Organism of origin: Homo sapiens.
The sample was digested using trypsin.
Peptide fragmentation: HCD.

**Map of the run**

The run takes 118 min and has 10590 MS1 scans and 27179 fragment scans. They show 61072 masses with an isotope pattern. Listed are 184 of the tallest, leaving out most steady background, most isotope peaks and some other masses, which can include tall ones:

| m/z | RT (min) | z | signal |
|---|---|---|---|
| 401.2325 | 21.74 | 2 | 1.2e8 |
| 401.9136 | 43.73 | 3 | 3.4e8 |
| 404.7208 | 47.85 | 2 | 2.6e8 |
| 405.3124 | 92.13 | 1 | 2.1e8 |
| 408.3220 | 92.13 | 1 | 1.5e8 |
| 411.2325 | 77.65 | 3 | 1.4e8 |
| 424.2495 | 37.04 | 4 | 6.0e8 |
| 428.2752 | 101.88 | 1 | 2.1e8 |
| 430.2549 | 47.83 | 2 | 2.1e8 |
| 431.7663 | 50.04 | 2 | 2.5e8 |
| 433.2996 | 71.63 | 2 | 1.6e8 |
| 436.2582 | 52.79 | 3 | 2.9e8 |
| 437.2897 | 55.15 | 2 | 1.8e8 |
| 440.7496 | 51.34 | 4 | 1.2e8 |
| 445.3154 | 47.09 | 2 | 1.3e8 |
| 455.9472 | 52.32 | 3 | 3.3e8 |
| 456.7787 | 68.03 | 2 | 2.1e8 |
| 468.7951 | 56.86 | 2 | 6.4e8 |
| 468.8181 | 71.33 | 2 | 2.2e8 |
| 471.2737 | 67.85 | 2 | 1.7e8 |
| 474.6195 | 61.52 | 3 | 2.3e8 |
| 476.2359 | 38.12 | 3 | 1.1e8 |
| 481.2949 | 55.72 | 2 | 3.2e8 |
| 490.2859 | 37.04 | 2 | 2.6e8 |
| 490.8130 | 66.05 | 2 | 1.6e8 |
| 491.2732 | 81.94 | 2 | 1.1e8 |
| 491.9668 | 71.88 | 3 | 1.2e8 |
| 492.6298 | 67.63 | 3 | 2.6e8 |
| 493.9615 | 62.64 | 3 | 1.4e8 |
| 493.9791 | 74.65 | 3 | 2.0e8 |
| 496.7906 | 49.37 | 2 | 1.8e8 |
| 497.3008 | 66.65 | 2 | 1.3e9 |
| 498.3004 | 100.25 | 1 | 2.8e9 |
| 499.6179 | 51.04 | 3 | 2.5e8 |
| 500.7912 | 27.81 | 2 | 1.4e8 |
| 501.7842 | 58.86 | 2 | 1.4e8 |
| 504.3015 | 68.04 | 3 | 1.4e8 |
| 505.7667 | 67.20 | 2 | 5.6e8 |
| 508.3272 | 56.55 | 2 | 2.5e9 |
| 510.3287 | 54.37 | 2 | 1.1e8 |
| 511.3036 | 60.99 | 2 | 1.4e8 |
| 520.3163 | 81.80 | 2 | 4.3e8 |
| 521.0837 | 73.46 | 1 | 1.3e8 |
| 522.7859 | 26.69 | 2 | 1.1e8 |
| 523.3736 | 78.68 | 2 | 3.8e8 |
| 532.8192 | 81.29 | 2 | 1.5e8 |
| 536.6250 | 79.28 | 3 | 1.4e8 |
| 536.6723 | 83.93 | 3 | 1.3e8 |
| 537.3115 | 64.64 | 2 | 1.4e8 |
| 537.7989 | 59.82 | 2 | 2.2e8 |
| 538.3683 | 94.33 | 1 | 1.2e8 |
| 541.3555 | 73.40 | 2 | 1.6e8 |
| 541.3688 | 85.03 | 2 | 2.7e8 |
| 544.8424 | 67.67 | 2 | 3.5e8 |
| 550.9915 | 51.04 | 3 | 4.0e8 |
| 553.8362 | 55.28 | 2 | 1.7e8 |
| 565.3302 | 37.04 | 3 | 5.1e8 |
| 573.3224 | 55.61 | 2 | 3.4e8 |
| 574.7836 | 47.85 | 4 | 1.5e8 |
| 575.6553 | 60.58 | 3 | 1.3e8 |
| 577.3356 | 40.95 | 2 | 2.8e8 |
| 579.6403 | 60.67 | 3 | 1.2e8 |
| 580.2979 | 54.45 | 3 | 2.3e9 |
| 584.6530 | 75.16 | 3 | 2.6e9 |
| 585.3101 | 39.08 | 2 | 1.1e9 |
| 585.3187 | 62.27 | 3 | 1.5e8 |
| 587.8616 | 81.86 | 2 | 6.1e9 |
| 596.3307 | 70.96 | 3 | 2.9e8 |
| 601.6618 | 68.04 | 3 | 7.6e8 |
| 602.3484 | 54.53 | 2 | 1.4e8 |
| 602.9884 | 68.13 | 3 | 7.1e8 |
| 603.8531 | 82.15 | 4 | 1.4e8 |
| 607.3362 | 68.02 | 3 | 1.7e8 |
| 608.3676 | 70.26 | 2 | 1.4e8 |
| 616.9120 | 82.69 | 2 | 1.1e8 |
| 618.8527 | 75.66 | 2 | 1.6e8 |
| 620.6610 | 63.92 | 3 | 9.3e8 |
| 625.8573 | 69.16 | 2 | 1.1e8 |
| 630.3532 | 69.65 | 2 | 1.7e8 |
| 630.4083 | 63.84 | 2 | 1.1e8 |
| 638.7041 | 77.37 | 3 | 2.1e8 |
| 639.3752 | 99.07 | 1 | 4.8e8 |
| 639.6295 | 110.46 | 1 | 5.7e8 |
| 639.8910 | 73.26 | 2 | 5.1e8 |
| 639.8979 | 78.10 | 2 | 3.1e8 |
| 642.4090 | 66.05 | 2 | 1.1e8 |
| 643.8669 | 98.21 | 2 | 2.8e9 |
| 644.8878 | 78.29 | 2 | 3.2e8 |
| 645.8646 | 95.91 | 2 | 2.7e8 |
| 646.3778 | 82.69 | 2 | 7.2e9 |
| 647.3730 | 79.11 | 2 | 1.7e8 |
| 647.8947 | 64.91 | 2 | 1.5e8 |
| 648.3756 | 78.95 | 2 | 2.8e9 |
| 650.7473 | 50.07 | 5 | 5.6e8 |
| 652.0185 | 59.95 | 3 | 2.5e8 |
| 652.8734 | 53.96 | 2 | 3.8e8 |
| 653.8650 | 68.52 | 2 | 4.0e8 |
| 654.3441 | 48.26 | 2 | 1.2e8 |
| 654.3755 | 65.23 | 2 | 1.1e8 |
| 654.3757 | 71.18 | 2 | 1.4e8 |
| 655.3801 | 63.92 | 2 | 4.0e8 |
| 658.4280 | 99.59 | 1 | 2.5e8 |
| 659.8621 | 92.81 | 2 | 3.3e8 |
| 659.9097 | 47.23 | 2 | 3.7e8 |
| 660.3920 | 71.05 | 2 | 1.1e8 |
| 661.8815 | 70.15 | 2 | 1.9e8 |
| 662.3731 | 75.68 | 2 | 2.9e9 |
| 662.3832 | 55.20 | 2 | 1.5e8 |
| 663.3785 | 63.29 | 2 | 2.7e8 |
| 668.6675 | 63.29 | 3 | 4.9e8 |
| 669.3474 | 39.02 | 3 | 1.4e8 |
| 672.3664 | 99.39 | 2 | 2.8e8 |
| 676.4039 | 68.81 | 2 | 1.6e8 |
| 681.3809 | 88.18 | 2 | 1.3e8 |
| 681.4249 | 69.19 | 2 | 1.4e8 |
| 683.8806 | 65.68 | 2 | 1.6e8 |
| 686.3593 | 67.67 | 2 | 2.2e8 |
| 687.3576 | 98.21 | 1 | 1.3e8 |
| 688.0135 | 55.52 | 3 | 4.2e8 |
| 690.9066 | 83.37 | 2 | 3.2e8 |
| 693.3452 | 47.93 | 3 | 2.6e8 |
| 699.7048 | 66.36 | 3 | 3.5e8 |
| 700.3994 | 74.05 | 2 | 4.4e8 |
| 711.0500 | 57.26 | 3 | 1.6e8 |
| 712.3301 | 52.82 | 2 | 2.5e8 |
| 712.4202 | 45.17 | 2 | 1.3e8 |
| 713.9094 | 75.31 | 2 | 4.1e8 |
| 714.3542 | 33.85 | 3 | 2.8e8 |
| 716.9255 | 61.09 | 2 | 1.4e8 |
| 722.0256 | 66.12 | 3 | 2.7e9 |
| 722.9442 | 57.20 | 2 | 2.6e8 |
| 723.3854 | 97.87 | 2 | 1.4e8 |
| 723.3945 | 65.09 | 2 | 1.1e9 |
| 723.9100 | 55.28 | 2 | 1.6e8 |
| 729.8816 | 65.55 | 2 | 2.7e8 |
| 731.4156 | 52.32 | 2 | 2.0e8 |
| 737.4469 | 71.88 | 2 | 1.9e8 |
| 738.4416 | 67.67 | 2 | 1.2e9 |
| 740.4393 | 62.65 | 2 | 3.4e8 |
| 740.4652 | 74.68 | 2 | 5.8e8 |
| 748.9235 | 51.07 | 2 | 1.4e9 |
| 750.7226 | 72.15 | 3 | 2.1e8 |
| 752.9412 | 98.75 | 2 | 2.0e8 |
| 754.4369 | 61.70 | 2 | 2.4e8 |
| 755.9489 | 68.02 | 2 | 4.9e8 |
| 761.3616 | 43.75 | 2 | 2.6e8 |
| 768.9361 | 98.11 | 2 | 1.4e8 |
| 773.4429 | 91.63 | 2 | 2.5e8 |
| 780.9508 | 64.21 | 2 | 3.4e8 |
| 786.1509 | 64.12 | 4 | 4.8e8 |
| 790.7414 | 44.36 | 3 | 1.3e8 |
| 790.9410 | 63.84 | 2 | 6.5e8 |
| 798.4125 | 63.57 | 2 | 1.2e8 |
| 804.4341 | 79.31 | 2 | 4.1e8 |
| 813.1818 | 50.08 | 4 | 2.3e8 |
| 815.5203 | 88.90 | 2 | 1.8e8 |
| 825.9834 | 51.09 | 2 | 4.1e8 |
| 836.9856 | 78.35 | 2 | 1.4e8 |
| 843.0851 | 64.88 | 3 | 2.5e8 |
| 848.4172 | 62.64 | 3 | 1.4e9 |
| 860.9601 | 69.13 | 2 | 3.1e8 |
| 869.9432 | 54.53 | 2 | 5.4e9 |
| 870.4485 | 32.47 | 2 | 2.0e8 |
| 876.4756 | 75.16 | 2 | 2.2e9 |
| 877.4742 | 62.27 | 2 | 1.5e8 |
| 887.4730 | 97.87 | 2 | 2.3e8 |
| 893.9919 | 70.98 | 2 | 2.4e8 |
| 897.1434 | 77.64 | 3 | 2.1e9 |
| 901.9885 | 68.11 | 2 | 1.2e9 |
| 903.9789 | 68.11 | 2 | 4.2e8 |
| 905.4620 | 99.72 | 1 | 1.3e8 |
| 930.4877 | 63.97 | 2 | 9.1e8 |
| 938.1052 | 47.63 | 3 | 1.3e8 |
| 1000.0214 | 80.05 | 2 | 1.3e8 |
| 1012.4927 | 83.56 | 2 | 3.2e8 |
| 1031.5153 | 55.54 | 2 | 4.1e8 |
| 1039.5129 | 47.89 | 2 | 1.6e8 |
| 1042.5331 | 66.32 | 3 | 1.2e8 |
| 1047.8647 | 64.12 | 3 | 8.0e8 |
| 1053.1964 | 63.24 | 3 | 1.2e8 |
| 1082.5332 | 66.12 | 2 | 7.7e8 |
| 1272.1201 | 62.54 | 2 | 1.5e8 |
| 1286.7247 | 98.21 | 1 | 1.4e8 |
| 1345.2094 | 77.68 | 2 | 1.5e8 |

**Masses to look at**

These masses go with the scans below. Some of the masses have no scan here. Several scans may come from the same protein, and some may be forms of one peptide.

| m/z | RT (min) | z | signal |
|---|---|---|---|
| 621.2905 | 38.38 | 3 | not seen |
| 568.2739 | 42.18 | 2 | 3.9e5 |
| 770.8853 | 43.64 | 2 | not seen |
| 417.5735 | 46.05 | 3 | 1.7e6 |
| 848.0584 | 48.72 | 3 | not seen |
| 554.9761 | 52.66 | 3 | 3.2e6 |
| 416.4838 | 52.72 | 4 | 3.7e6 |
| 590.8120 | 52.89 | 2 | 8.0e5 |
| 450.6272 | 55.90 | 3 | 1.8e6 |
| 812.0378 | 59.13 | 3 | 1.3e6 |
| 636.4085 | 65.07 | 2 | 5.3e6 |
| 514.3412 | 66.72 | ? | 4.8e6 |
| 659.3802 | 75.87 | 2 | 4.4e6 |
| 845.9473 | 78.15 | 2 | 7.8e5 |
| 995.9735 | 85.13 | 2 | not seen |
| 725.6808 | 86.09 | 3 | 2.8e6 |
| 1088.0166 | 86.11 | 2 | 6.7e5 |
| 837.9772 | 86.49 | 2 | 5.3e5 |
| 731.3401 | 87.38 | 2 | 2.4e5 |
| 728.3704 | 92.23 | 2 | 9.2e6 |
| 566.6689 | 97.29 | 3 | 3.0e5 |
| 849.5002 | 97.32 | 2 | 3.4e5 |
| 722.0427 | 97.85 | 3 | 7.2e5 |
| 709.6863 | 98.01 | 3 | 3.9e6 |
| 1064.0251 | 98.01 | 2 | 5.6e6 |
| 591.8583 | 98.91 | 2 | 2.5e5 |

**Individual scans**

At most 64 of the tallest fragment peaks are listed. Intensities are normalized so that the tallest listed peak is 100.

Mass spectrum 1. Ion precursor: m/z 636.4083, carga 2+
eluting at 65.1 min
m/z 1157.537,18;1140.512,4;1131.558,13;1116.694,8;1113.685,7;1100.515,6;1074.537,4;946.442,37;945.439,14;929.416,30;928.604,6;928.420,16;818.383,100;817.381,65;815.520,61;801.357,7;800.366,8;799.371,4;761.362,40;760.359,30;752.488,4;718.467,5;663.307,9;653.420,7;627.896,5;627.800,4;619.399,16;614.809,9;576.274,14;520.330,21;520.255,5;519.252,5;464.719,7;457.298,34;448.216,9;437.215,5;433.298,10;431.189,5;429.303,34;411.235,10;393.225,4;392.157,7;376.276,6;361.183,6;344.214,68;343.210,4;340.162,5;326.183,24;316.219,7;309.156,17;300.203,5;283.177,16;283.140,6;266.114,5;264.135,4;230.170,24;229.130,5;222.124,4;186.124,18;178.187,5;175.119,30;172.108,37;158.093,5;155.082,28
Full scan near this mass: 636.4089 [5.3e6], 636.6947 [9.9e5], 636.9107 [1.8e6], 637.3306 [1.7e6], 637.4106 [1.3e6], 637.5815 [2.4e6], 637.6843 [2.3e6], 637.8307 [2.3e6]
Interpreted peaks: y1 +K[+229.1629] 376.28 | y2 +G 433.30 | y3 +S 520.33 | y4 +V 619.40 | y5 +V 718.47 | y6 +P 815.52 | y7 +I 928.60 | b1 +[+229.1629]-N 344.21 | b2 +I 457.30 | b4 +PV 653.42 | b5 +V 752.49 | a1 316.22 | a2 429.30 | precursor-NH3²⁺ 627.90 | intact tag 230.17
Best hit: [+229.1629]-NIPVVSGK[+229.1629]
Assignment confidence: secure, 99%
Protein: Fibrinogen beta chain (FGB, P02675)

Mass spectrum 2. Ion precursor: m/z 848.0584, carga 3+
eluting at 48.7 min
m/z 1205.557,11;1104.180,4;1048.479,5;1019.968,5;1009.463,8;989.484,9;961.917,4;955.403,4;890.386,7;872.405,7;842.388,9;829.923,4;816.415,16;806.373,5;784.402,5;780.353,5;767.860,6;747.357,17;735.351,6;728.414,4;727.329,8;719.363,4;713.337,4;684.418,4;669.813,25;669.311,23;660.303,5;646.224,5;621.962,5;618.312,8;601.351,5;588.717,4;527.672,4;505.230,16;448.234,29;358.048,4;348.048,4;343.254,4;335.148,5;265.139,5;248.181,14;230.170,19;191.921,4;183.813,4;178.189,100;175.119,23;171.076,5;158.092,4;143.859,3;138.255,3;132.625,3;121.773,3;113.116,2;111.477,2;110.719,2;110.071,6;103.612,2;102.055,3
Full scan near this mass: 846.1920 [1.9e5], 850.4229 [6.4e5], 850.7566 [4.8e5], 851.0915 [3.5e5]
Interpreted peaks: y1 +R 175.12 | y2 +C[+57.0215] 335.15 | y3 +L 448.23 | y6 +TAD 735.35 | y7 +H 872.41 | y8 +H 1009.46 | y11²⁺ +GRD 669.31 | b2 +[+229.1629]-C[+57.0215]D 505.23 | b3 +L 618.31 | b4 +E 747.36 | b6 +LE 989.48 | b8 +TN[+0.9840] 1205.56 | y1-NH3 158.09 | y11-H2O²⁺ 660.30 | a4 719.36 | precursor-NH3³⁺ 842.39 | immonium E 102.06 | immonium H 110.07 | intact tag 230.17 | y11²⁺ isotope 669.81
Best hit: [+229.1629]-C[+57.0215]DLELETN[+0.9840]GRDHHTADLC[+57.0215]R
Assignment confidence: probable, 90%
Protein: Protein-glutamine gamma-glutamyltransferase 2 (TGM2, P21980)

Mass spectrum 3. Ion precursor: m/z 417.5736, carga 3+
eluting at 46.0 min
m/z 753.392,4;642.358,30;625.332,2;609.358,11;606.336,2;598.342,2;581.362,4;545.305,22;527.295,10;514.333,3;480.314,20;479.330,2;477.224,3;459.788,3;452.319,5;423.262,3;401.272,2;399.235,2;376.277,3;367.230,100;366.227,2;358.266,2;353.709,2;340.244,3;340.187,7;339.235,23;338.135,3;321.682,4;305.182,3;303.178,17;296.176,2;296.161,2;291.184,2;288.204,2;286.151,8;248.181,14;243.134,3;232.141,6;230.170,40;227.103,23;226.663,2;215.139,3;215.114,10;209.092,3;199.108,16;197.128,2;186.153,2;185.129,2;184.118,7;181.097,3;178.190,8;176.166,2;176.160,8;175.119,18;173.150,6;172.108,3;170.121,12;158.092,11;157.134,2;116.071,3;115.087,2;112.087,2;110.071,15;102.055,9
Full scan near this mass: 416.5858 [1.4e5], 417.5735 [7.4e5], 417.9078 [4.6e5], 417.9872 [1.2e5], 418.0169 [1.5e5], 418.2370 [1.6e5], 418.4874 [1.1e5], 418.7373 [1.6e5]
Interpreted peaks: y1 +R 175.12 | y2 +G 232.14 | y3 +A 303.18 | y5 +EL 545.31 | y6 +P 642.36 | y6²⁺ 321.68 | b1 +[+229.1629]-H 367.23 | b1²⁺ 184.12 | b2 +I 480.31 | b3 +E 609.36 | b3²⁺ 305.18 | b4²⁺ +P 353.71 | y1-NH3 158.09 | y2-NH3 215.11 | y3-NH3 286.15 | y4-NH3 399.24 | y5-H2O 527.30 | y6-NH3 625.33 | y7-H2O 753.39 | b3-H2O²⁺ 296.18 | a1 339.24 | a2 452.32 | a3 581.36 | internal LA-CO 157.13 | internal LA 185.13 | internal EP-CO 199.11 | internal EP-H2O 209.09 | internal IE-CO 215.14 | internal EP 227.10 | internal IE 243.13 | internal IEP 340.19 | immonium E 102.06 | immonium H 110.07 | immonium R-NH3 112.09 | intact tag 230.17
Best hit: [+229.1629]-HIEPELAGR
Assignment confidence: secure, 99%
Protein: Vacuolar fusion protein CCZ1 homolog (CCZ1, P86791)

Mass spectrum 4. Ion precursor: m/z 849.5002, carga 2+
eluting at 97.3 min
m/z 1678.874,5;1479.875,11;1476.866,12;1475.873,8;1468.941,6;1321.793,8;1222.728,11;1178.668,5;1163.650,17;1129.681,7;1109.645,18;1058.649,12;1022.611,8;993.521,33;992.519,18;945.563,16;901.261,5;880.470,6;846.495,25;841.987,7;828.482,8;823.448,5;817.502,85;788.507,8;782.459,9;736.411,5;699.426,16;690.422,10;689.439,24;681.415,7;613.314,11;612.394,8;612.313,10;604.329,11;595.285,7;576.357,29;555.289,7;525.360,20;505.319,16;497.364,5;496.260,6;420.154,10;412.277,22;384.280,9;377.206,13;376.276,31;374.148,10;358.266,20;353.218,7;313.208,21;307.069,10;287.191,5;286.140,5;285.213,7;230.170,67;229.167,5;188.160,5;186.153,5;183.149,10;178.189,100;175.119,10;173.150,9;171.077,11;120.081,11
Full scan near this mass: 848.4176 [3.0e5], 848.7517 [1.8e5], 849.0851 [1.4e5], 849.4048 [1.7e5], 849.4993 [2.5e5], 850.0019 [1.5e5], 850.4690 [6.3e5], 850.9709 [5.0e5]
Interpreted peaks: y1 +K[+229.1629] 376.28 | y2 +E 505.32 | y3 +A 576.36 | y4 +L 689.44 | y5 +V 788.51 | y7 +SF 1022.61 | y8 +S 1109.65 | y9 +L 1222.73 | y10 +V 1321.79 | b1 +[+229.1629]-M[+15.9949] 377.21 | y1-H2O 358.27 | b2-CH4SO 412.28 | b3-CH4SO 525.36 | b4-CH4SO 612.39 | b5-CH4SO 699.43 | b6-CH4SO 846.50 | b7-CH4SO 945.56 | b8-CH4SO 1058.65 | b9-CH4SO 1129.68 | precursor-CH4SO²⁺ 817.50 | immonium F 120.08 | intact tag 230.17
Best hit: [+229.1629]-M[+15.9949]VLSSFVLAEK[+229.1629]
Assignment confidence: secure, 99%
Protein: Fatty acid synthase (FASN, P49327)

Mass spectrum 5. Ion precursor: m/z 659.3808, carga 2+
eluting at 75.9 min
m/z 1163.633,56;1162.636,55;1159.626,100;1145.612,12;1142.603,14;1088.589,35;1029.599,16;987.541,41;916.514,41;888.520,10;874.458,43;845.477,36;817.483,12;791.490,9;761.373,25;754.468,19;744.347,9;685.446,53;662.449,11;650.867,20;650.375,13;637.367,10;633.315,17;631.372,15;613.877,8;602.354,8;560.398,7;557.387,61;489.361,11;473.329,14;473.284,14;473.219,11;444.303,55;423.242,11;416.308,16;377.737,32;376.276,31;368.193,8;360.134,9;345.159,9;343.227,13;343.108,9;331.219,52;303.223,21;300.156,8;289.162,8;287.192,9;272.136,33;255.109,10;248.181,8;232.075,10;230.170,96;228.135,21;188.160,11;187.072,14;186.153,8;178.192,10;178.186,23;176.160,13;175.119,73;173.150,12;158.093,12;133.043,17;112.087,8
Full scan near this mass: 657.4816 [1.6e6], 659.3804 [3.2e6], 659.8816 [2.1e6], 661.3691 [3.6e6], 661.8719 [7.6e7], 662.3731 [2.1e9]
Interpreted peaks: y1 +R 175.12 | y2 +N 289.16 | y4 +AL 473.28 | y5 +C[+57.0215] 633.32 | y6 +Q 761.37 | y7 +L 874.46 | y8 +I 987.54 | b1 +[+229.1629]-T 331.22 | b2 +I 444.30 | b3 +L 557.39 | b4 +Q 685.45 | b5 +C[+57.0215] 845.48 | b6 +A 916.51 | b7 +L 1029.60 | y1-NH3 158.09 | y2-NH3 272.14 | y6-NH3 744.35 | a1 303.22 | a2 416.31 | a5 817.48 | a6 888.52 | precursor-H2O²⁺ 650.38 | precursor-NH3²⁺ 650.87 | internal LN 228.14 | internal C[+57.0215]A 232.08 | internal C[+57.0215]AL 345.16 | internal QC[+57.0215]A 360.13 | internal LQC[+57.0215]A 473.22 | immonium R-NH3 112.09 | immonium C(cam) 133.04 | intact tag 230.17
Best hit: [+229.1629]-TILQC[+57.0215]ALNR
Assignment confidence: secure, 99%
Protein: Annexin A7 (ANXA7, P20073)

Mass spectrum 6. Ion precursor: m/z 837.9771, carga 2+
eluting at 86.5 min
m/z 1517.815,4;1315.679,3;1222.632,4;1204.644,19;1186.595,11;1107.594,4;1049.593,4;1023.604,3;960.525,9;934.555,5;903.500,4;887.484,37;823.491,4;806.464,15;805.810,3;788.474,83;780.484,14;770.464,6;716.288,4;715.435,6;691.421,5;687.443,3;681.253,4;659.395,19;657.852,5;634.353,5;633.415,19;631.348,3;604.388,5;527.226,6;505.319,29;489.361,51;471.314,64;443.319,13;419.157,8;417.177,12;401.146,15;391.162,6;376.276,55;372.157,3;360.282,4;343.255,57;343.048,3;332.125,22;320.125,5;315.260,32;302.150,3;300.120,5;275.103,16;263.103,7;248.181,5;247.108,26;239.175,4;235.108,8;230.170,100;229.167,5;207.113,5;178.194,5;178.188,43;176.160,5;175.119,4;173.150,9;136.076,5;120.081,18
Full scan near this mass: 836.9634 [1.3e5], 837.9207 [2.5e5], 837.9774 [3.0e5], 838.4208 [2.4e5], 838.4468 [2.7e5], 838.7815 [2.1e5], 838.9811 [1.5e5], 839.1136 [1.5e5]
Interpreted peaks: y1 +K[+229.1629] 376.28 | y2 +L 489.36 | y3 +D 604.39 | y4 +S 691.42 | y5 +P 788.47 | y6 +D 903.50 | y7 +G 960.53 | y8 +F 1107.59 | y9 +P 1204.64 | b1 +[+229.1629]-L 343.26 | b2 +Q 471.31 | b4 +PF 715.44 | b6 +GD 887.48 | b9 +PSD 1186.60 | y5-H2O 770.46 | y10-NH3 1315.68 | y10-H2O²⁺ 657.85 | a1 315.26 | a2 443.32 | a4 687.44 | internal DPS 300.12 | internal PFG 302.15 | internal FGD 320.13 | internal PFGD 417.18 | immonium F 120.08 | intact tag 230.17
Best hit: [+229.1629]-LQPFGDPSDLK[+229.1629]
Assignment confidence: secure, 99%
Protein: Protein ABHD15 (ABHD15, Q6UXT9)

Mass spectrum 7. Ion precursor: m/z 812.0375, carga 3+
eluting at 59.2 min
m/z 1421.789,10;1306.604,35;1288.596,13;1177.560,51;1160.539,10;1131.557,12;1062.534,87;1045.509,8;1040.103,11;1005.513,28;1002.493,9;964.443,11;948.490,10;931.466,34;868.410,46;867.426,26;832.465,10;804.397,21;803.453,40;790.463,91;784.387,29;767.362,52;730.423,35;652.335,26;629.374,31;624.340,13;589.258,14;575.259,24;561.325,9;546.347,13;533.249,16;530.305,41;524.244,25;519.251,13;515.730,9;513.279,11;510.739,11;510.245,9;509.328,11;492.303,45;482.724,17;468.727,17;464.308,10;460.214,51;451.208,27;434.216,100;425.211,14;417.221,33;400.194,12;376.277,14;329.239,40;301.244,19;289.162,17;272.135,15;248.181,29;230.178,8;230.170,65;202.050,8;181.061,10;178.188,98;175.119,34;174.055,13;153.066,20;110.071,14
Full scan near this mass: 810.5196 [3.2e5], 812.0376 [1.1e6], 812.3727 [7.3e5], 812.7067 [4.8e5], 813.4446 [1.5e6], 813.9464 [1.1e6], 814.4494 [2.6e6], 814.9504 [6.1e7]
Interpreted peaks: y1 +R 175.12 | y2 +N 289.16 | y3 +Q 417.22 | y4 +I 530.31 | y5 +V 629.37 | y6 +T 730.42 | y7 +W[+31.9898] 948.49 | y8 +G 1005.51 | y9 +G 1062.53 | b1 +[+229.1629]-V 329.24 | b2 +Y 492.30 | b3 +C[+57.0215] 652.34 | b4 +D 767.36 | y2-NH3 272.14 | y3-NH3 400.19 | y4-NH3 513.28 | y7-NH3 931.47 | y9-NH3 1045.51 | y11-NH3 1288.60 | b6-CH4SO 964.44 | a1 301.24 | a2 464.31 | a3 624.34 | intact tag 230.17
Best hit: [+229.1629]-VYC[+57.0215]DM[+15.9949]NTENGGW[+31.9898]TVIQNR
Assignment confidence: probable, 90%
Protein: Fibrinogen beta chain (FGB, P02675)

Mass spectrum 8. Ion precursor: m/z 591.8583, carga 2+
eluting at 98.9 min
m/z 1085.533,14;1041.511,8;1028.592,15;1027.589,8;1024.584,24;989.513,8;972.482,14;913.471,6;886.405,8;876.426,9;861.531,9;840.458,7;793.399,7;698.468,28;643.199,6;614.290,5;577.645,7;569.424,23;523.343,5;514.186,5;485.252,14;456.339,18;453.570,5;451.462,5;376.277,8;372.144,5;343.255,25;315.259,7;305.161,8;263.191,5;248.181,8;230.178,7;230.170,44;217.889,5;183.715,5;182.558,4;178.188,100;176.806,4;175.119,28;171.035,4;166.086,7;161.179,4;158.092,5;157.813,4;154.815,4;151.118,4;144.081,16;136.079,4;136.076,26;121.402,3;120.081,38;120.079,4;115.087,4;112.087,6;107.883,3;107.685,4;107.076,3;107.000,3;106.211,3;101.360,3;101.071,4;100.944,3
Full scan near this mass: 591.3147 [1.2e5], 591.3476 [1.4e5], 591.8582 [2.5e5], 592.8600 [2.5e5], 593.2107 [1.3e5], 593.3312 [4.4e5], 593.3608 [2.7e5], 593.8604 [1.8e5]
Interpreted peaks: y1 +R 175.12 | y3 +YF 485.25 | y4 +E 614.29 | y6 +LI 840.46 | b1 +[+229.1629]-L 343.26 | b2 +L 456.34 | b3 +I 569.42 | b4 +E 698.47 | b5 +Y 861.53 | y1-NH3 158.09 | y2-NH3 305.16 | a1 315.26 | immonium R-NH3 112.09 | immonium F 120.08 | immonium Y 136.08 | intact tag 230.17
Best hit: [+229.1629]-LLIEYFR
Assignment confidence: secure, 99%
Protein: Protein-glutamine gamma-glutamyltransferase 2 (TGM2, P21980)

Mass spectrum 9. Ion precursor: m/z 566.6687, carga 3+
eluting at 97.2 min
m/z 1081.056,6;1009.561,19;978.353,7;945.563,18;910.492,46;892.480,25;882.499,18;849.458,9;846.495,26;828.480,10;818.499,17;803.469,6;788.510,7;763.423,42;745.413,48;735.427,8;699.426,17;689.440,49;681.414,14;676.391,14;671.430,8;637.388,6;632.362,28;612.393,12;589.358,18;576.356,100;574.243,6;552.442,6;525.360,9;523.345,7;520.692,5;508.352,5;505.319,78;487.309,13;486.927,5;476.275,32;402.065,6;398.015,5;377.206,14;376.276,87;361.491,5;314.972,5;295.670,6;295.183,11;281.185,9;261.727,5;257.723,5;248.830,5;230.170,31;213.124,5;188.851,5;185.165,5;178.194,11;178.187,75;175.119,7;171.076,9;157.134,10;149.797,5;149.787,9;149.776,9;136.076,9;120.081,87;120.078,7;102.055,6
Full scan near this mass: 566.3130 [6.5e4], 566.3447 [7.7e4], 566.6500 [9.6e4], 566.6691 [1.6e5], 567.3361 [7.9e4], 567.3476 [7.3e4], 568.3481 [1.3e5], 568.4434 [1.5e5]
Same neutral mass as scan 4, in a different charge state and at about the same time. Shared peaks include scan 4's b1, y1, y2, y3, y4 and y5.
Interpreted peaks: y1 +K[+229.1629] 376.28 | y2 +E 505.32 | y3 +A 576.36 | y4 +L 689.44 | y5 +V 788.51 | b1 +[+229.1629]-M[+15.9949] 377.21 | b2 +V 476.28 | b3 +L 589.36 | b4 +S 676.39 | b5 +S 763.42 | b6 +F 910.49 | b7 +V 1009.56 | y2-H2O 487.31 | y4-H2O 671.43 | b3-CH4SO 525.36 | b4-CH4SO 612.39 | b5-CH4SO 699.43 | b5-H2O 745.41 | b6-CH4SO 846.50 | b6-H2O 892.48 | b7-CH4SO 945.56 | a5 735.43 | a6 882.50 | immonium E 102.06 | immonium F 120.08 | intact tag 230.17
Best hit: [+229.1629]-M[+15.9949]VLSSFVLAEK[+229.1629]
Assignment confidence: secure, 99%
Protein: Fatty acid synthase (FASN, P49327)

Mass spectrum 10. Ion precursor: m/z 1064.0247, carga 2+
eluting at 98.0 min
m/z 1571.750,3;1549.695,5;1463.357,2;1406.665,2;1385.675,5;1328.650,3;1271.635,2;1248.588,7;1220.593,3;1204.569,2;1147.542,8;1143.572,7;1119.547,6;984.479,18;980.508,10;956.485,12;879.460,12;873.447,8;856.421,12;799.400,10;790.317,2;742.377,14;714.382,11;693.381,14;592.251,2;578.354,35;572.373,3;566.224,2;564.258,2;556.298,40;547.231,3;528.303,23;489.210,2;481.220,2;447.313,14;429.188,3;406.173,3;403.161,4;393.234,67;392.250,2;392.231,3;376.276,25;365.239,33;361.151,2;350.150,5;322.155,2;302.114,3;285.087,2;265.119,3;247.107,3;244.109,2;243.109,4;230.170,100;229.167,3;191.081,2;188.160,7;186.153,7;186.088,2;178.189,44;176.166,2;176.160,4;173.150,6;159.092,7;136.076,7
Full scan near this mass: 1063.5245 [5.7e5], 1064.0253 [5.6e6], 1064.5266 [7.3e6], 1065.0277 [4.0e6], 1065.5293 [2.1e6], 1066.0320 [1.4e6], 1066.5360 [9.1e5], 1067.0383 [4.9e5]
Interpreted peaks: y1 +K[+229.1629] 376.28 | y2 +A 447.31 | y3 +M 578.35 | y4 +D 693.38 | y5 +W 879.46 | y6 +T 980.51 | y7 +Y 1143.57 | y8 +Q 1271.64 | y9 +G 1328.65 | y10 +G 1385.68 | y11 +W 1571.75 | b1 +[+229.1629]-Y 393.23 | b2 +Y 556.30 | b3 +W 742.38 | b4 +G 799.40 | b5 +G 856.42 | b6 +Q 984.48 | b7 +Y 1147.54 | b8 +T 1248.59 | b10 +WD 1549.70 | a1 365.24 | a2 528.30 | a3 714.38 | a6 956.49 | a7 1119.55 | a8 1220.59 | internal GQ 186.09 | internal GGQ 243.11 | internal WG 244.11 | internal YT-H2O 247.11 | internal YT 265.12 | internal WD 302.11 | internal YW-CO 322.16 | internal YW 350.15 | internal TWD 403.16 | internal GGQY 406.17 | internal WGGQ 429.19 | internal YTWD 566.22 | immonium Y 136.08 | immonium W 159.09 | intact tag 230.17
Best hit: [+229.1629]-YYWGGQYTWDMAK[+229.1629]
Assignment confidence: secure, 99%
Protein: Fibrinogen beta chain (FGB, P02675)

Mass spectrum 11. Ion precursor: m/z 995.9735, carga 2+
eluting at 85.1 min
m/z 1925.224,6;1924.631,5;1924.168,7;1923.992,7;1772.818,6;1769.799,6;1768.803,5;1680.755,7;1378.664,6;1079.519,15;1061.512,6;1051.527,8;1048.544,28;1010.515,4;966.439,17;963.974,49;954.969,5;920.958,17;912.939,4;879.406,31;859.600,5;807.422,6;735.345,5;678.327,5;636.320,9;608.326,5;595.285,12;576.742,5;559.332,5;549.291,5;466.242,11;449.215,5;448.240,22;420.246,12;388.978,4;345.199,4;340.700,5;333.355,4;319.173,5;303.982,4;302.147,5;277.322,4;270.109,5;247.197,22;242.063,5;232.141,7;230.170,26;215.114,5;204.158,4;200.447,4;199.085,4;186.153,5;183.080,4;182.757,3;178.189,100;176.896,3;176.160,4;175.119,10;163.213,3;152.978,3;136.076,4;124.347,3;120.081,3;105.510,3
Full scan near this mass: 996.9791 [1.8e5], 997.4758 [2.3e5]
Interpreted peaks: y1 +R 175.12 | y2 +G 232.14 | y3 +S 319.17 | y4 +F 466.24 | y5 +E 595.29 | b1 +[+229.1629]-W[+31.9898] 448.24 | b2 +T 549.29 | b3 +S 636.32 | b5 +QD 879.41 | b6 +S 966.44 | b7 +L 1079.52 | y2-NH3 215.11 | y3-NH3 302.15 | y4-NH3 449.22 | y6-CH4SO 678.33 | y7-CH4SO 735.35 | y10-CH4SO 1048.54 | b7-H2O 1061.51 | b10-H2O 1378.66 | a1 420.25 | a3 608.33 | a7 1051.53 | precursor-CH4SO²⁺ 963.97 | immonium F 120.08 | intact tag 230.17
Best hit: [+229.1629]-W[+31.9898]TSQDSLLGM[+15.9949]EFSGR
Assignment confidence: probable, 90%
Protein: Fatty acid synthase (FASN, P49327)

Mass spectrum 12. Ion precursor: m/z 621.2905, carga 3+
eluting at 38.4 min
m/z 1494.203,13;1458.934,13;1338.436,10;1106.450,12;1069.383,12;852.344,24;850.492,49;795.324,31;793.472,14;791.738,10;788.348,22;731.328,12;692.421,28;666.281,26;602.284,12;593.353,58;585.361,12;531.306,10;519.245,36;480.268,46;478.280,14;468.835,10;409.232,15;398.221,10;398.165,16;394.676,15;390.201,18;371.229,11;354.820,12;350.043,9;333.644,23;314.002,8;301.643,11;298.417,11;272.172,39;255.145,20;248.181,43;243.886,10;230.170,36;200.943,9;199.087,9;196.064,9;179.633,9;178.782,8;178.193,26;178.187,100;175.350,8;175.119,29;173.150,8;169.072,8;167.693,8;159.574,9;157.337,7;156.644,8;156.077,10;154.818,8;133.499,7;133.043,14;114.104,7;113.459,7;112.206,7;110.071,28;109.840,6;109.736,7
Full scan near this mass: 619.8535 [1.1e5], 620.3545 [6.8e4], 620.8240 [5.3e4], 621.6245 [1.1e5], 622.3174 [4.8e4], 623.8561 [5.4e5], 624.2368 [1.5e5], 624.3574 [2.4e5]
Interpreted peaks: y1 +R 175.12 | y2 +P 272.17 | y3 +H 409.23 | y4 +A 480.27 | y5 +L 593.35 | y6 +V 692.42 | y7 +T 793.47 | y8 +G 850.49 | b1 +[+229.1629]-C[+57.0215] 390.20 | b2 +E 519.25 | b3 +M[+15.9949] 666.28 | b4 +E 795.32 | b5 +G 852.34 | y2-NH3 255.15 | b3-CH4SO 602.28 | b4-CH4SO 731.33 | b5-CH4SO 788.35 | b8-CH4SO 1106.45 | internal GTVL 371.23 | immonium H 110.07 | immonium C(cam) 133.04 | intact tag 230.17
Best hit: [+229.1629]-C[+57.0215]EM[+15.9949]EGC[+57.0215]GTVLAHPR
Assignment confidence: secure, 99%
Protein: E3 ubiquitin-protein ligase ZFP91 (ZFP91, Q96JP5)

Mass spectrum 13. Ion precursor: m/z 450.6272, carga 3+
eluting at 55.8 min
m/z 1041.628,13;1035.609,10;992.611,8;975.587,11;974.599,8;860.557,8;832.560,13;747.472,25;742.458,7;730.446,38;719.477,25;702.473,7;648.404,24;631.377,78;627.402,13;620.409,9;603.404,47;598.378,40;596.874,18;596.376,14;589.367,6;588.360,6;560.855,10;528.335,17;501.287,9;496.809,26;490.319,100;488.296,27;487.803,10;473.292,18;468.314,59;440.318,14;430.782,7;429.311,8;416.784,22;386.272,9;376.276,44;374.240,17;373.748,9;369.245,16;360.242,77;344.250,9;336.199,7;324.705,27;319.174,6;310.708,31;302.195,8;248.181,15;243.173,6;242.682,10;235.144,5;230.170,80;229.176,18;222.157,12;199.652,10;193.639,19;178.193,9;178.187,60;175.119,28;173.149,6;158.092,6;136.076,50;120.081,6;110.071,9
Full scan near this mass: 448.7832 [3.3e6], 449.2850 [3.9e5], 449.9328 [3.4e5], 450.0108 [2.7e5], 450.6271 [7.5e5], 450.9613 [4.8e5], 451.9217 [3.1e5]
Interpreted peaks: y1 +K[+229.1629] 376.28 | y2 +N 490.32 | y3 +I 603.40 | y4 +V 702.47 | b1 +[+229.1629]-R 386.27 | b1²⁺ 193.64 | b2²⁺ +V 243.17 | b3 +Y 648.40 | b3²⁺ 324.71 | b4 +V 747.47 | b4²⁺ 374.24 | b5 +I 860.56 | b5²⁺ 430.78 | b6 +N 974.60 | b6²⁺ 487.80 | y2-NH3 473.29 | b2-NH3 468.31 | b3-NH3 631.38 | b4-NH3 730.45 | a3 620.41 | a4 719.48 | a5 832.56 | immonium Y 136.08 | intact tag 230.17
Best hit: [+229.1629]-RVYVINK[+229.1629]
Assignment confidence: secure, 99%
Protein: Microfibrillar-associated protein 2 (MFAP2, P55001)

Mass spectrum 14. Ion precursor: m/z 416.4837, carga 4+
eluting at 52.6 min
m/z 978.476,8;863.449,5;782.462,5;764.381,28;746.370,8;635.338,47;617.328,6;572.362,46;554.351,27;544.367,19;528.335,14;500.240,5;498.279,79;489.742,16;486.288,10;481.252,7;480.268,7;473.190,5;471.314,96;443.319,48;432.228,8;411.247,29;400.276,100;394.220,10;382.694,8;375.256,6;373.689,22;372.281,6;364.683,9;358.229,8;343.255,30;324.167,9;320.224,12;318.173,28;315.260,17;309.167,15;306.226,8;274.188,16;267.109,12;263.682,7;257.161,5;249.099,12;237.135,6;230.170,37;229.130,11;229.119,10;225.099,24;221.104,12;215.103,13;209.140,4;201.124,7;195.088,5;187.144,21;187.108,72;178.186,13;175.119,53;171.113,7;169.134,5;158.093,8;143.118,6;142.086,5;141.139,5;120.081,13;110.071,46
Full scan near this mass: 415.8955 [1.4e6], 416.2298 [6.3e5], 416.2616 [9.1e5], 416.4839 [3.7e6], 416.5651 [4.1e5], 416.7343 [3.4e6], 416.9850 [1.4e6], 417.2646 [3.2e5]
Interpreted peaks: y1 +R 175.12 | y2 +V 274.19 | y3 +H 411.25 | y4 +S 498.28 | y5 +H 635.34 | y5²⁺ 318.17 | y6 +E 764.38 | y6²⁺ 382.69 | y7 +V 863.45 | y7²⁺ 432.23 | y8 +D 978.48 | y8²⁺ 489.74 | b1 +[+229.1629]-L 343.26 | b2 +G 400.28 | b3 +A 471.31 | b4 +T 572.36 | y1-NH3 158.09 | y2-NH3 257.16 | y3-NH3 394.22 | y4-H2O 480.27 | y4-NH3 481.25 | y5-H2O 617.33 | y5-H2O²⁺ 309.17 | y6-H2O 746.37 | y6-H2O²⁺ 373.69 | b4-H2O 554.35 | b6-H2O 782.46 | a1 315.26 | a2 372.28 | a3 443.32 | a4 544.37 | internal DV-CO 187.11 | internal ID-CO 201.12 | internal HV-CO 209.14 | internal DV 215.10 | internal HS 225.10 | internal ID 229.12 | internal HV 237.14 | internal EH-H2O 249.10 | internal EH 267.11 | internal SHV 324.17 | immonium H 110.07 | intact tag 230.17
Best hit: [+229.1629]-LGATIDVEHSHVR
Assignment confidence: secure, 99%
Protein: Ras-related GTP-binding protein A (RRAGA, Q7L523)

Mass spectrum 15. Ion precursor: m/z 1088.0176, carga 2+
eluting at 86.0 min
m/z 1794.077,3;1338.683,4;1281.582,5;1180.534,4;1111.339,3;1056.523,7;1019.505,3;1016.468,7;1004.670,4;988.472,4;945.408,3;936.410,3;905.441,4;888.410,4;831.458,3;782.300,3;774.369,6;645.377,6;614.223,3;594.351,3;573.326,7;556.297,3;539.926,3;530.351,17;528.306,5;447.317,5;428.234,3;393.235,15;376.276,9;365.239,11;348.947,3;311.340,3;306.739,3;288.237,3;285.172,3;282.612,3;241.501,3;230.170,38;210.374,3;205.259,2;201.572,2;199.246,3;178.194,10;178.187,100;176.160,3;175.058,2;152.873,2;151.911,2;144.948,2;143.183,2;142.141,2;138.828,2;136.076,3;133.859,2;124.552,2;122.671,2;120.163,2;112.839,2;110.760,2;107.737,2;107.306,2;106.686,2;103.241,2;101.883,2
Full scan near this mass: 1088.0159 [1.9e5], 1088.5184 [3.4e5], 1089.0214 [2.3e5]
Compared with scan 10, the neutral mass is about 47.99 Da heavier. Recurring here: scan 10's b1, b2, y1 and y2.
Interpreted peaks: y1 +K[+229.1629] 376.28 | y2 +A 447.32 | y3 +M[+15.9949] 594.35 | b1 +[+229.1629]-Y 393.24 | b2 +Y 556.30 | b3 +W[+31.9898] 774.37 | b5 +GG 888.41 | b6 +Q 1016.47 | y3-CH4SO 530.35 | y4-CH4SO 645.38 | y5-CH4SO 831.46 | a1 365.24 | a2 528.31 | a6 988.47 | immonium Y 136.08 | intact tag 230.17
Best hit: [+229.1629]-YYW[+31.9898]GGQYTWDM[+15.9949]AK[+229.1629]
Assignment confidence: probable, 90%
Protein: Fibrinogen beta chain (FGB, P02675)

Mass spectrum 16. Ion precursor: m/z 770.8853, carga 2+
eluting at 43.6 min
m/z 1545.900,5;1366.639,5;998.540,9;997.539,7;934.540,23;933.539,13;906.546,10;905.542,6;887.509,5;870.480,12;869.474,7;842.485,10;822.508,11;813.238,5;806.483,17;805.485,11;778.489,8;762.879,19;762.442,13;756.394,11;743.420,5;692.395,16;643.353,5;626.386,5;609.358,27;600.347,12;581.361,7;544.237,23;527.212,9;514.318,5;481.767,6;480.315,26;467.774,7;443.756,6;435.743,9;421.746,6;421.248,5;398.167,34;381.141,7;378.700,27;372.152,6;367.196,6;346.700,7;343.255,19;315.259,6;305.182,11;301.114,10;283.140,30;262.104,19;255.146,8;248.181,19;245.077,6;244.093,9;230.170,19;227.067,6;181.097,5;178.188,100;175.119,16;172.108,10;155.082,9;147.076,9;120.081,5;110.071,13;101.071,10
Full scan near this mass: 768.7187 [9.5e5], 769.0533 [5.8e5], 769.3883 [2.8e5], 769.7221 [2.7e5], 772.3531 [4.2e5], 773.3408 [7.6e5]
Interpreted peaks: y1 +Q 147.08 | y2 +D 262.10 | y5 +PGQ 544.24 | b1 +[+229.1629]-I 343.26 | b2 +H 480.32 | b3 +E 609.36 | b4 +M[+15.9949] 756.39 | b5 +L 869.47 | b6 +Q 997.54 | y2-H2O 244.09 | y2-NH3 245.08 | y3-H2O 372.15 | y5-NH3 527.21 | b4-CH4SO 692.40 | b6-CH4SO 933.54 | a1 315.26 | a3 581.36 | internal QPG 283.14 | internal GQD 301.11 | internal PGQD 398.17 | immonium Q 101.07 | immonium H 110.07 | intact tag 230.17
Best hit: [+229.1629]-IHEM[+15.9949]LQPGQDQ
Assignment confidence: secure, 99%
Protein: Apolipoprotein L2 (APOL2, Q9BQE5)

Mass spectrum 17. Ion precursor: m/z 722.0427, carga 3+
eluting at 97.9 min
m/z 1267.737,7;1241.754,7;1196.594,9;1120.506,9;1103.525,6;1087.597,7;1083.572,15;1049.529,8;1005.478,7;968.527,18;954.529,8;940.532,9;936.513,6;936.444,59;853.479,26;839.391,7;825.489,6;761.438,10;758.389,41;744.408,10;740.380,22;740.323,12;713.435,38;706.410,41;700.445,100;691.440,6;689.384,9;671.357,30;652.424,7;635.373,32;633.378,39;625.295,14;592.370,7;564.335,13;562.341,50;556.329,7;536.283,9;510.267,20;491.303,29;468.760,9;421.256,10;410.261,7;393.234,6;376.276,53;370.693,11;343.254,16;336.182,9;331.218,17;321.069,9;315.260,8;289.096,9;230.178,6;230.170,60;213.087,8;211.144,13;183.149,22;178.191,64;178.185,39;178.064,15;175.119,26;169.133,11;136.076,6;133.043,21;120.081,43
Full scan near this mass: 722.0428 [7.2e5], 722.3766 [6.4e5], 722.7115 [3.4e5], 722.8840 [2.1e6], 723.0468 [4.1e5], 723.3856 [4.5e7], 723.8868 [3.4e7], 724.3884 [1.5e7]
Interpreted peaks: y1 +R 175.12 | y4 +TSF 510.27 | y5 +D 625.30 | y6 +D 740.32 | y7 +V 839.39 | y8 +P 936.44 | y9 +L 1049.53 | y10 +F 1196.59 | b1 +[+229.1629]-T 331.22 | b3 +PQ 556.33 | b4 +D 671.36 | b5 +S 758.39 | b7 +PI 968.53 | b2-H2O 410.26 | b5-H2O 740.38 | a7 940.53 | immonium F 120.08 | intact tag 230.17
Best hit: [+229.1629]-TPQDSPIFLPVDDTSFR
Assignment confidence: secure, 99%
Protein: Fatty acid synthase (FASN, P49327)

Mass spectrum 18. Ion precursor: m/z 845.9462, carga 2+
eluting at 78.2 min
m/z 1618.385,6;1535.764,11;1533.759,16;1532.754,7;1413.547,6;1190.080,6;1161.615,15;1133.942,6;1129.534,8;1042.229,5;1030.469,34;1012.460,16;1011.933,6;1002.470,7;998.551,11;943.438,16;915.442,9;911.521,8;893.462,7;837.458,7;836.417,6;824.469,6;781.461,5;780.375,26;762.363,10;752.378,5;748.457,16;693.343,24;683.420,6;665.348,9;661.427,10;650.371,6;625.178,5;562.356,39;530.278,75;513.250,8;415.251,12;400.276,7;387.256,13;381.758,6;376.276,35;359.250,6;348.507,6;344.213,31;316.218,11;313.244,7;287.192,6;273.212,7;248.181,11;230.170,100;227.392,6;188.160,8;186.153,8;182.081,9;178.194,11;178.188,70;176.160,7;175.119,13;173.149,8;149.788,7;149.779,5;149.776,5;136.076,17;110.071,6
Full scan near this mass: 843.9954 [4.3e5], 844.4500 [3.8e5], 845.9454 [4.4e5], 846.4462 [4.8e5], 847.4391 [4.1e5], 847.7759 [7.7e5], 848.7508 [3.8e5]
Interpreted peaks: y1 +K[+229.1629] 376.28 | y2 +W 562.36 | y3 +V 661.43 | y4 +S 748.46 | y5 +Y 911.52 | y6 +S 998.55 | y7 +Y 1161.62 | b1 +[+229.1629]-N 344.21 | b2 +A 415.25 | b3 +D 530.28 | b4 +Y 693.34 | b5 +S 780.38 | b6 +Y 943.44 | b7 +S 1030.47 | b8 +V 1129.53 | y1-NH3 359.25 | b3-NH3 513.25 | b5-H2O 762.36 | b7-H2O 1012.46 | a1 316.22 | a2 387.26 | a4 665.35 | a5 752.38 | a6 915.44 | a7 1002.47 | immonium Y 136.08 | intact tag 230.17
Best hit: [+229.1629]-NADYSYSVWK[+229.1629]
Assignment confidence: secure, 99%
Protein: Complement C5 (C5, P01031)

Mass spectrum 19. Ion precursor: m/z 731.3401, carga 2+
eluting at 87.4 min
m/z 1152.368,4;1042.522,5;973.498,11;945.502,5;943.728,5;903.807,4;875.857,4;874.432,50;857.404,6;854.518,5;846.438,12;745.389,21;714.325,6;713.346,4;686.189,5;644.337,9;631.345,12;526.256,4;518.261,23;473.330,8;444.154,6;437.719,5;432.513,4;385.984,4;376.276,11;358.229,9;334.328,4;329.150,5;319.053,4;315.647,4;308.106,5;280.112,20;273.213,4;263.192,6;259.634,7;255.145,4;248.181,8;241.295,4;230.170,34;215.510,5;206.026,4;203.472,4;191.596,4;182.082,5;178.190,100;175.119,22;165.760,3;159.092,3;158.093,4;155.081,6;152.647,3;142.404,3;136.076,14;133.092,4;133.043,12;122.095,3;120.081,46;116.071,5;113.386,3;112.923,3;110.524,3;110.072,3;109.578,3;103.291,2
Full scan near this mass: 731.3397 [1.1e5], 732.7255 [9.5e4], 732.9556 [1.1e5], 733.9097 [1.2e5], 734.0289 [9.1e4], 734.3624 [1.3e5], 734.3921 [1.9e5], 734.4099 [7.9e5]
Interpreted peaks: y1 +Y 182.08 | y2 +F 329.15 | b1 +[+229.1629]-Q 358.23 | b2 +C[+57.0215] 518.26 | b3 +L 631.35 | b4 +N 745.39 | b5 +E 874.43 | b6 +V 973.50 | b5-NH3 857.40 | a5 846.44 | a6 945.50 | immonium F 120.08 | immonium C(cam) 133.04 | immonium Y 136.08 | intact tag 230.17
Best hit: [+229.1629]-QC[+57.0215]LNEVC[+57.0215]FY
Assignment confidence: secure, 99%
Protein: Microfibrillar-associated protein 2 (MFAP2, P55001)

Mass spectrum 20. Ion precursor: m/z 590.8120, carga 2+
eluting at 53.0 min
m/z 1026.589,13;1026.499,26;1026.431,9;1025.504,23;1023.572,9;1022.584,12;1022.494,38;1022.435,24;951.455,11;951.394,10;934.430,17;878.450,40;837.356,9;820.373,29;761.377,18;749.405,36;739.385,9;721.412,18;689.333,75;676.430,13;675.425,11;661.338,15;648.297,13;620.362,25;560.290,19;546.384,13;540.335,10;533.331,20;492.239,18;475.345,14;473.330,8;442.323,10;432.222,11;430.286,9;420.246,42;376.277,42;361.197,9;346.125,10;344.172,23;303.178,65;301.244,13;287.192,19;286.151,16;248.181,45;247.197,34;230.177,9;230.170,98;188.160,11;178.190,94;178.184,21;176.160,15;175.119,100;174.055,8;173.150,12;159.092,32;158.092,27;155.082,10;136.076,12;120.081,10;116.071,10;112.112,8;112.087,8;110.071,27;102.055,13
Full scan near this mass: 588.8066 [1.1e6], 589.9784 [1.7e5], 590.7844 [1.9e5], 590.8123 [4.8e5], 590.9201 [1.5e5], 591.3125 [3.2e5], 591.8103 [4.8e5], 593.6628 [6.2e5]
Interpreted peaks: y1 +R 175.12 | y2 +Q 303.18 | y3 +E 432.22 | y5 +SE 648.30 | y6 +L 761.38 | b1 +[+229.1629]-W[+3.9949] 420.25 | b2 +L 533.33 | b3 +S 620.36 | b4 +E 749.41 | b5 +E 878.45 | y1-NH3 158.09 | y2-NH3 286.15 | a4 721.41 | internal SEE 346.13 | immonium E 102.06 | immonium R-NH3 112.09 | immonium W 159.09 | intact tag 230.17
Best hit: [+229.1629]-W[+3.9949]LSEEQR
Assignment confidence: probable, 90%
Protein: Complement C5 (C5, P01031)

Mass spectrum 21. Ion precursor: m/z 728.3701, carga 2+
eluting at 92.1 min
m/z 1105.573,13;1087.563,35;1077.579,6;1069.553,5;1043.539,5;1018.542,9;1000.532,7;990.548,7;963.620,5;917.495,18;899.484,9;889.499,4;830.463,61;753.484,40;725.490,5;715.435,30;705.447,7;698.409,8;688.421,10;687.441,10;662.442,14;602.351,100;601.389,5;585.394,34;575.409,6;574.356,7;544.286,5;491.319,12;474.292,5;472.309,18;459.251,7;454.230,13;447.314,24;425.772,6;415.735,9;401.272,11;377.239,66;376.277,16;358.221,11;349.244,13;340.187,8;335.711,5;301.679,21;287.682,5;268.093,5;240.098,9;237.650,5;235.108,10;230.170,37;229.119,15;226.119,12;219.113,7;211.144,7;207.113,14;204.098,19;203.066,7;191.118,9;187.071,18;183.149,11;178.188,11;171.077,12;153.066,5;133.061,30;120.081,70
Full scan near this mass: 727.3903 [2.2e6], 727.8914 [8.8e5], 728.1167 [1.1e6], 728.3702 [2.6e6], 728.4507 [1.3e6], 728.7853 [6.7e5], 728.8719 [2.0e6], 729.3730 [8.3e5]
Interpreted peaks: y1 +N 133.06 | y2 +A 204.10 | b1 +[+229.1629]-F 377.24 | b2 +P 474.29 | b3 +Q 602.35 | b4 +L 715.44 | b5 +D 830.46 | b6 +S 917.50 | b7 +T 1018.54 | b8 +S 1105.57 | y2-NH3 187.07 | b4-NH3 698.41 | b6-H2O 899.48 | b7-H2O 1000.53 | b8-H2O 1087.56 | a1 349.24 | a3 574.36 | a4 687.44 | a6 889.50 | a7 990.55 | a8 1077.58 | internal FA-CO 191.12 | internal DS 203.07 | internal SF-CO 207.11 | internal FA 219.11 | internal PQ 226.12 | internal LD 229.12 | internal SF 235.11 | internal PQLD 454.23 | immonium F 120.08 | intact tag 230.17
Best hit: [+229.1629]-FPQLDSTSFAN
Assignment confidence: secure, 99%
Protein: Fatty acid synthase (FASN, P49327)

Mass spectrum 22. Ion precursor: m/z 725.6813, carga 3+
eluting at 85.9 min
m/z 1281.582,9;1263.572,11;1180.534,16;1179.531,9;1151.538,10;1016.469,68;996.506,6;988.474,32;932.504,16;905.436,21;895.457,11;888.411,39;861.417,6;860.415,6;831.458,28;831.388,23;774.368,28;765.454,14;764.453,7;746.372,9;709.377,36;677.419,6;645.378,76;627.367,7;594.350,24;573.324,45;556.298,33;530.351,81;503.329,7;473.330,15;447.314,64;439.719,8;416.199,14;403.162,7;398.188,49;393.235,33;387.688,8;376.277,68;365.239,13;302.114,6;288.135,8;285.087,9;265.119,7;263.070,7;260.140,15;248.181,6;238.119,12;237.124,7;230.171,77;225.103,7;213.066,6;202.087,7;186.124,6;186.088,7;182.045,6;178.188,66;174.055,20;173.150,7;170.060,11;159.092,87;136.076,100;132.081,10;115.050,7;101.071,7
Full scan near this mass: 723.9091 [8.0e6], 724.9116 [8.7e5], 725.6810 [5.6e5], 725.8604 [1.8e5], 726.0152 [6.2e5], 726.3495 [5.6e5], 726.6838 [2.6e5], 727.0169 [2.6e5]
The same neutral mass as scan 15, in a different charge state and at about the same time. Recurring here: scan 15's b1, b2, b3, b5, b6, y1, y2 and y3.
Interpreted peaks: y1 +K[+229.1629] 376.28 | y2 +A 447.31 | y3 +M[+15.9949] 594.35 | y4 +D 709.38 | y5 +W 895.46 | y6 +T 996.51 | b1 +[+229.1629]-Y 393.24 | b2 +Y 556.30 | b3 +W[+31.9898] 774.37 | b4 +G 831.39 | b5 +G 888.41 | b6 +Q 1016.47 | b7 +Y 1179.53 | y3-CH4SO 530.35 | y4-CH4SO 645.38 | y5-CH4SO 831.46 | y5-NH3²⁺ 439.72 | y6-CH4SO 932.50 | a1 365.24 | a3 746.37 | a5 860.42 | a6 988.47 | a7 1151.54 | internal GG 115.05 | internal GQ 186.09 | internal YT-CO 237.12 | internal TW-CO 260.14 | internal DM[+15.9949] 263.07 | internal YT 265.12 | internal TW 288.14 | internal WD 302.11 | internal TWD 403.16 | immonium Q 101.07 | immonium Y 136.08 | immonium W 159.09 | intact tag 230.17 | a5 isotope 861.42
Best hit: [+229.1629]-YYW[+31.9898]GGQYTWDM[+15.9949]AK[+229.1629]
Assignment confidence: probable, 90%
Protein: Fibrinogen beta chain (FGB, P02675)

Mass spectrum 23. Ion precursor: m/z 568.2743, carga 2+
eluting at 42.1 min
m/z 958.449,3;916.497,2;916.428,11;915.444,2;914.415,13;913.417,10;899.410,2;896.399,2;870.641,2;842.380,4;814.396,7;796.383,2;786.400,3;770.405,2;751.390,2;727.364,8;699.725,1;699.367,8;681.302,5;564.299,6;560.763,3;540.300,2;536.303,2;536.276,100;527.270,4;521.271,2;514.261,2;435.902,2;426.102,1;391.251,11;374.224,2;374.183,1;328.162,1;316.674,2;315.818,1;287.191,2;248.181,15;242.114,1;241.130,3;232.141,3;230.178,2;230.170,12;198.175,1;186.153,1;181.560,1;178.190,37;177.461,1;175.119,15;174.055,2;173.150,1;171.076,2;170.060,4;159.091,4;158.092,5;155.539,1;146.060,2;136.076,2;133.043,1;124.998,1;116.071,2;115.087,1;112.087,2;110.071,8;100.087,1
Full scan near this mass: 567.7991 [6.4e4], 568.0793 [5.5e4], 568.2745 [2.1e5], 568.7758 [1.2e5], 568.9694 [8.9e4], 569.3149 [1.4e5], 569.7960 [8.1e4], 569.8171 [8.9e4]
Interpreted peaks: y1 +R 175.12 | b1 +[+229.1629]-G 287.19 | b2 +S 374.22 | b3 +W[+3.9949] 564.30 | b4 +Y 727.36 | b5 +S 814.40 | y1-NH3 158.09 | b5-H2O 796.38 | a3 536.30 | a4 699.37 | a5 786.40 | precursor-CH4SO²⁺ 536.28 | immonium R-NH3 112.09 | immonium Y 136.08 | immonium W 159.09 | intact tag 230.17
Best hit: [+229.1629]-GSW[+3.9949]YSM[+15.9949]R
Assignment confidence: probable, 90%
Protein: Fibrinogen beta chain (FGB, P02675)

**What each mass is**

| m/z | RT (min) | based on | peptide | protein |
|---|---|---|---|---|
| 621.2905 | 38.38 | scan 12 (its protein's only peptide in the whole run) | [+229.1629]-C[+57.0215]EM[+15.9949]EGC[+57.0215]GTVLAHPR | ZFP91 (rests on one peptide) |
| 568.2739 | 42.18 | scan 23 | [+229.1629]-GSW[+3.9949]YSM[+15.9949]R | FGB |
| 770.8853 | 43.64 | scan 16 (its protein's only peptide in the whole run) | [+229.1629]-IHEM[+15.9949]LQPGQDQ | APOL2 (rests on one peptide) |
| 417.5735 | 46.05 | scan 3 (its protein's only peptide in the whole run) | [+229.1629]-HIEPELAGR | CCZ1 (rests on one peptide) |
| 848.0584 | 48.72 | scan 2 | [+229.1629]-C[+57.0215]DLELETN[+0.9840]GRDHHTADLC[+57.0215]R | TGM2 |
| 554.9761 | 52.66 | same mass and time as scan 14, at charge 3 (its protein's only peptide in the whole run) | [+229.1629]-LGATIDVEHSHVR | RRAGA (rests on one peptide) |
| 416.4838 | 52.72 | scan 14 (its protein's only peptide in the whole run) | [+229.1629]-LGATIDVEHSHVR | RRAGA (rests on one peptide) |
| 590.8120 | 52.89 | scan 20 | [+229.1629]-W[+3.9949]LSEEQR | C5 |
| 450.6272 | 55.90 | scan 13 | [+229.1629]-RVYVINK[+229.1629] | MFAP2 |
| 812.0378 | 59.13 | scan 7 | [+229.1629]-VYC[+57.0215]DM[+15.9949]NTENGGW[+31.9898]TVIQNR | FGB |
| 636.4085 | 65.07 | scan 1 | [+229.1629]-NIPVVSGK[+229.1629] | FGB |
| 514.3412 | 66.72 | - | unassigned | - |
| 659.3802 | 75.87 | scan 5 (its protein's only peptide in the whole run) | [+229.1629]-TILQC[+57.0215]ALNR | ANXA7 (rests on one peptide) |
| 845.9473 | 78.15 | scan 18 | [+229.1629]-NADYSYSVWK[+229.1629] | C5 |
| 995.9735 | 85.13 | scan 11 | [+229.1629]-W[+31.9898]TSQDSLLGM[+15.9949]EFSGR | FASN |
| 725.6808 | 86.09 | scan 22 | [+229.1629]-YYW[+31.9898]GGQYTWDM[+15.9949]AK[+229.1629] | FGB |
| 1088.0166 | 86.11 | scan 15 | [+229.1629]-YYW[+31.9898]GGQYTWDM[+15.9949]AK[+229.1629] | FGB |
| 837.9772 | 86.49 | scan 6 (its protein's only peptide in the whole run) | [+229.1629]-LQPFGDPSDLK[+229.1629] | ABHD15 (rests on one peptide) |
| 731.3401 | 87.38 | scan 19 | [+229.1629]-QC[+57.0215]LNEVC[+57.0215]FY | MFAP2 |
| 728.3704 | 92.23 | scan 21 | [+229.1629]-FPQLDSTSFAN | FASN |
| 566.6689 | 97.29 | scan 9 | [+229.1629]-M[+15.9949]VLSSFVLAEK[+229.1629] | FASN |
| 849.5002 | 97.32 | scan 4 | [+229.1629]-M[+15.9949]VLSSFVLAEK[+229.1629] | FASN |
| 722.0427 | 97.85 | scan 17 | [+229.1629]-TPQDSPIFLPVDDTSFR | FASN |
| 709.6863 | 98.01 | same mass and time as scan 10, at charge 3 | [+229.1629]-YYWGGQYTWDMAK[+229.1629] | FGB |
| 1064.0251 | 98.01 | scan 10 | [+229.1629]-YYWGGQYTWDMAK[+229.1629] | FGB |
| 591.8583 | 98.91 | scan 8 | [+229.1629]-LLIEYFR | TGM2 |

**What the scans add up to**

- Scans 1, 7, 10, 15, 22 and 23: 4 peptides of Fibrinogen beta chain (FGB, P02675). These scans cover residues 232-239, 268-285, 446-458 and 472-478 of its 491 residues.
- Scans 2 and 8: 2 peptides of Protein-glutamine gamma-glutamyltransferase 2 (TGM2, P21980). These scans cover residues 10-28 and 311-317 of its 687 residues.
- Scans 4, 9, 11, 17 and 21: 4 peptides of Fatty acid synthase (FASN, P49327). These scans cover residues 1407-1423, 1592-1606, 1712-1722 and 2104-2114 of its 2511 residues.
- Scans 13 and 19: 2 peptides of Microfibrillar-associated protein 2 (MFAP2, P55001). These scans cover residues 116-124 and 128-134 of its 183 residues.
- Scans 18 and 20: 2 peptides of Complement C5 (C5, P01031). These scans cover residues 1061-1070 and 1273-1279 of its 1676 residues.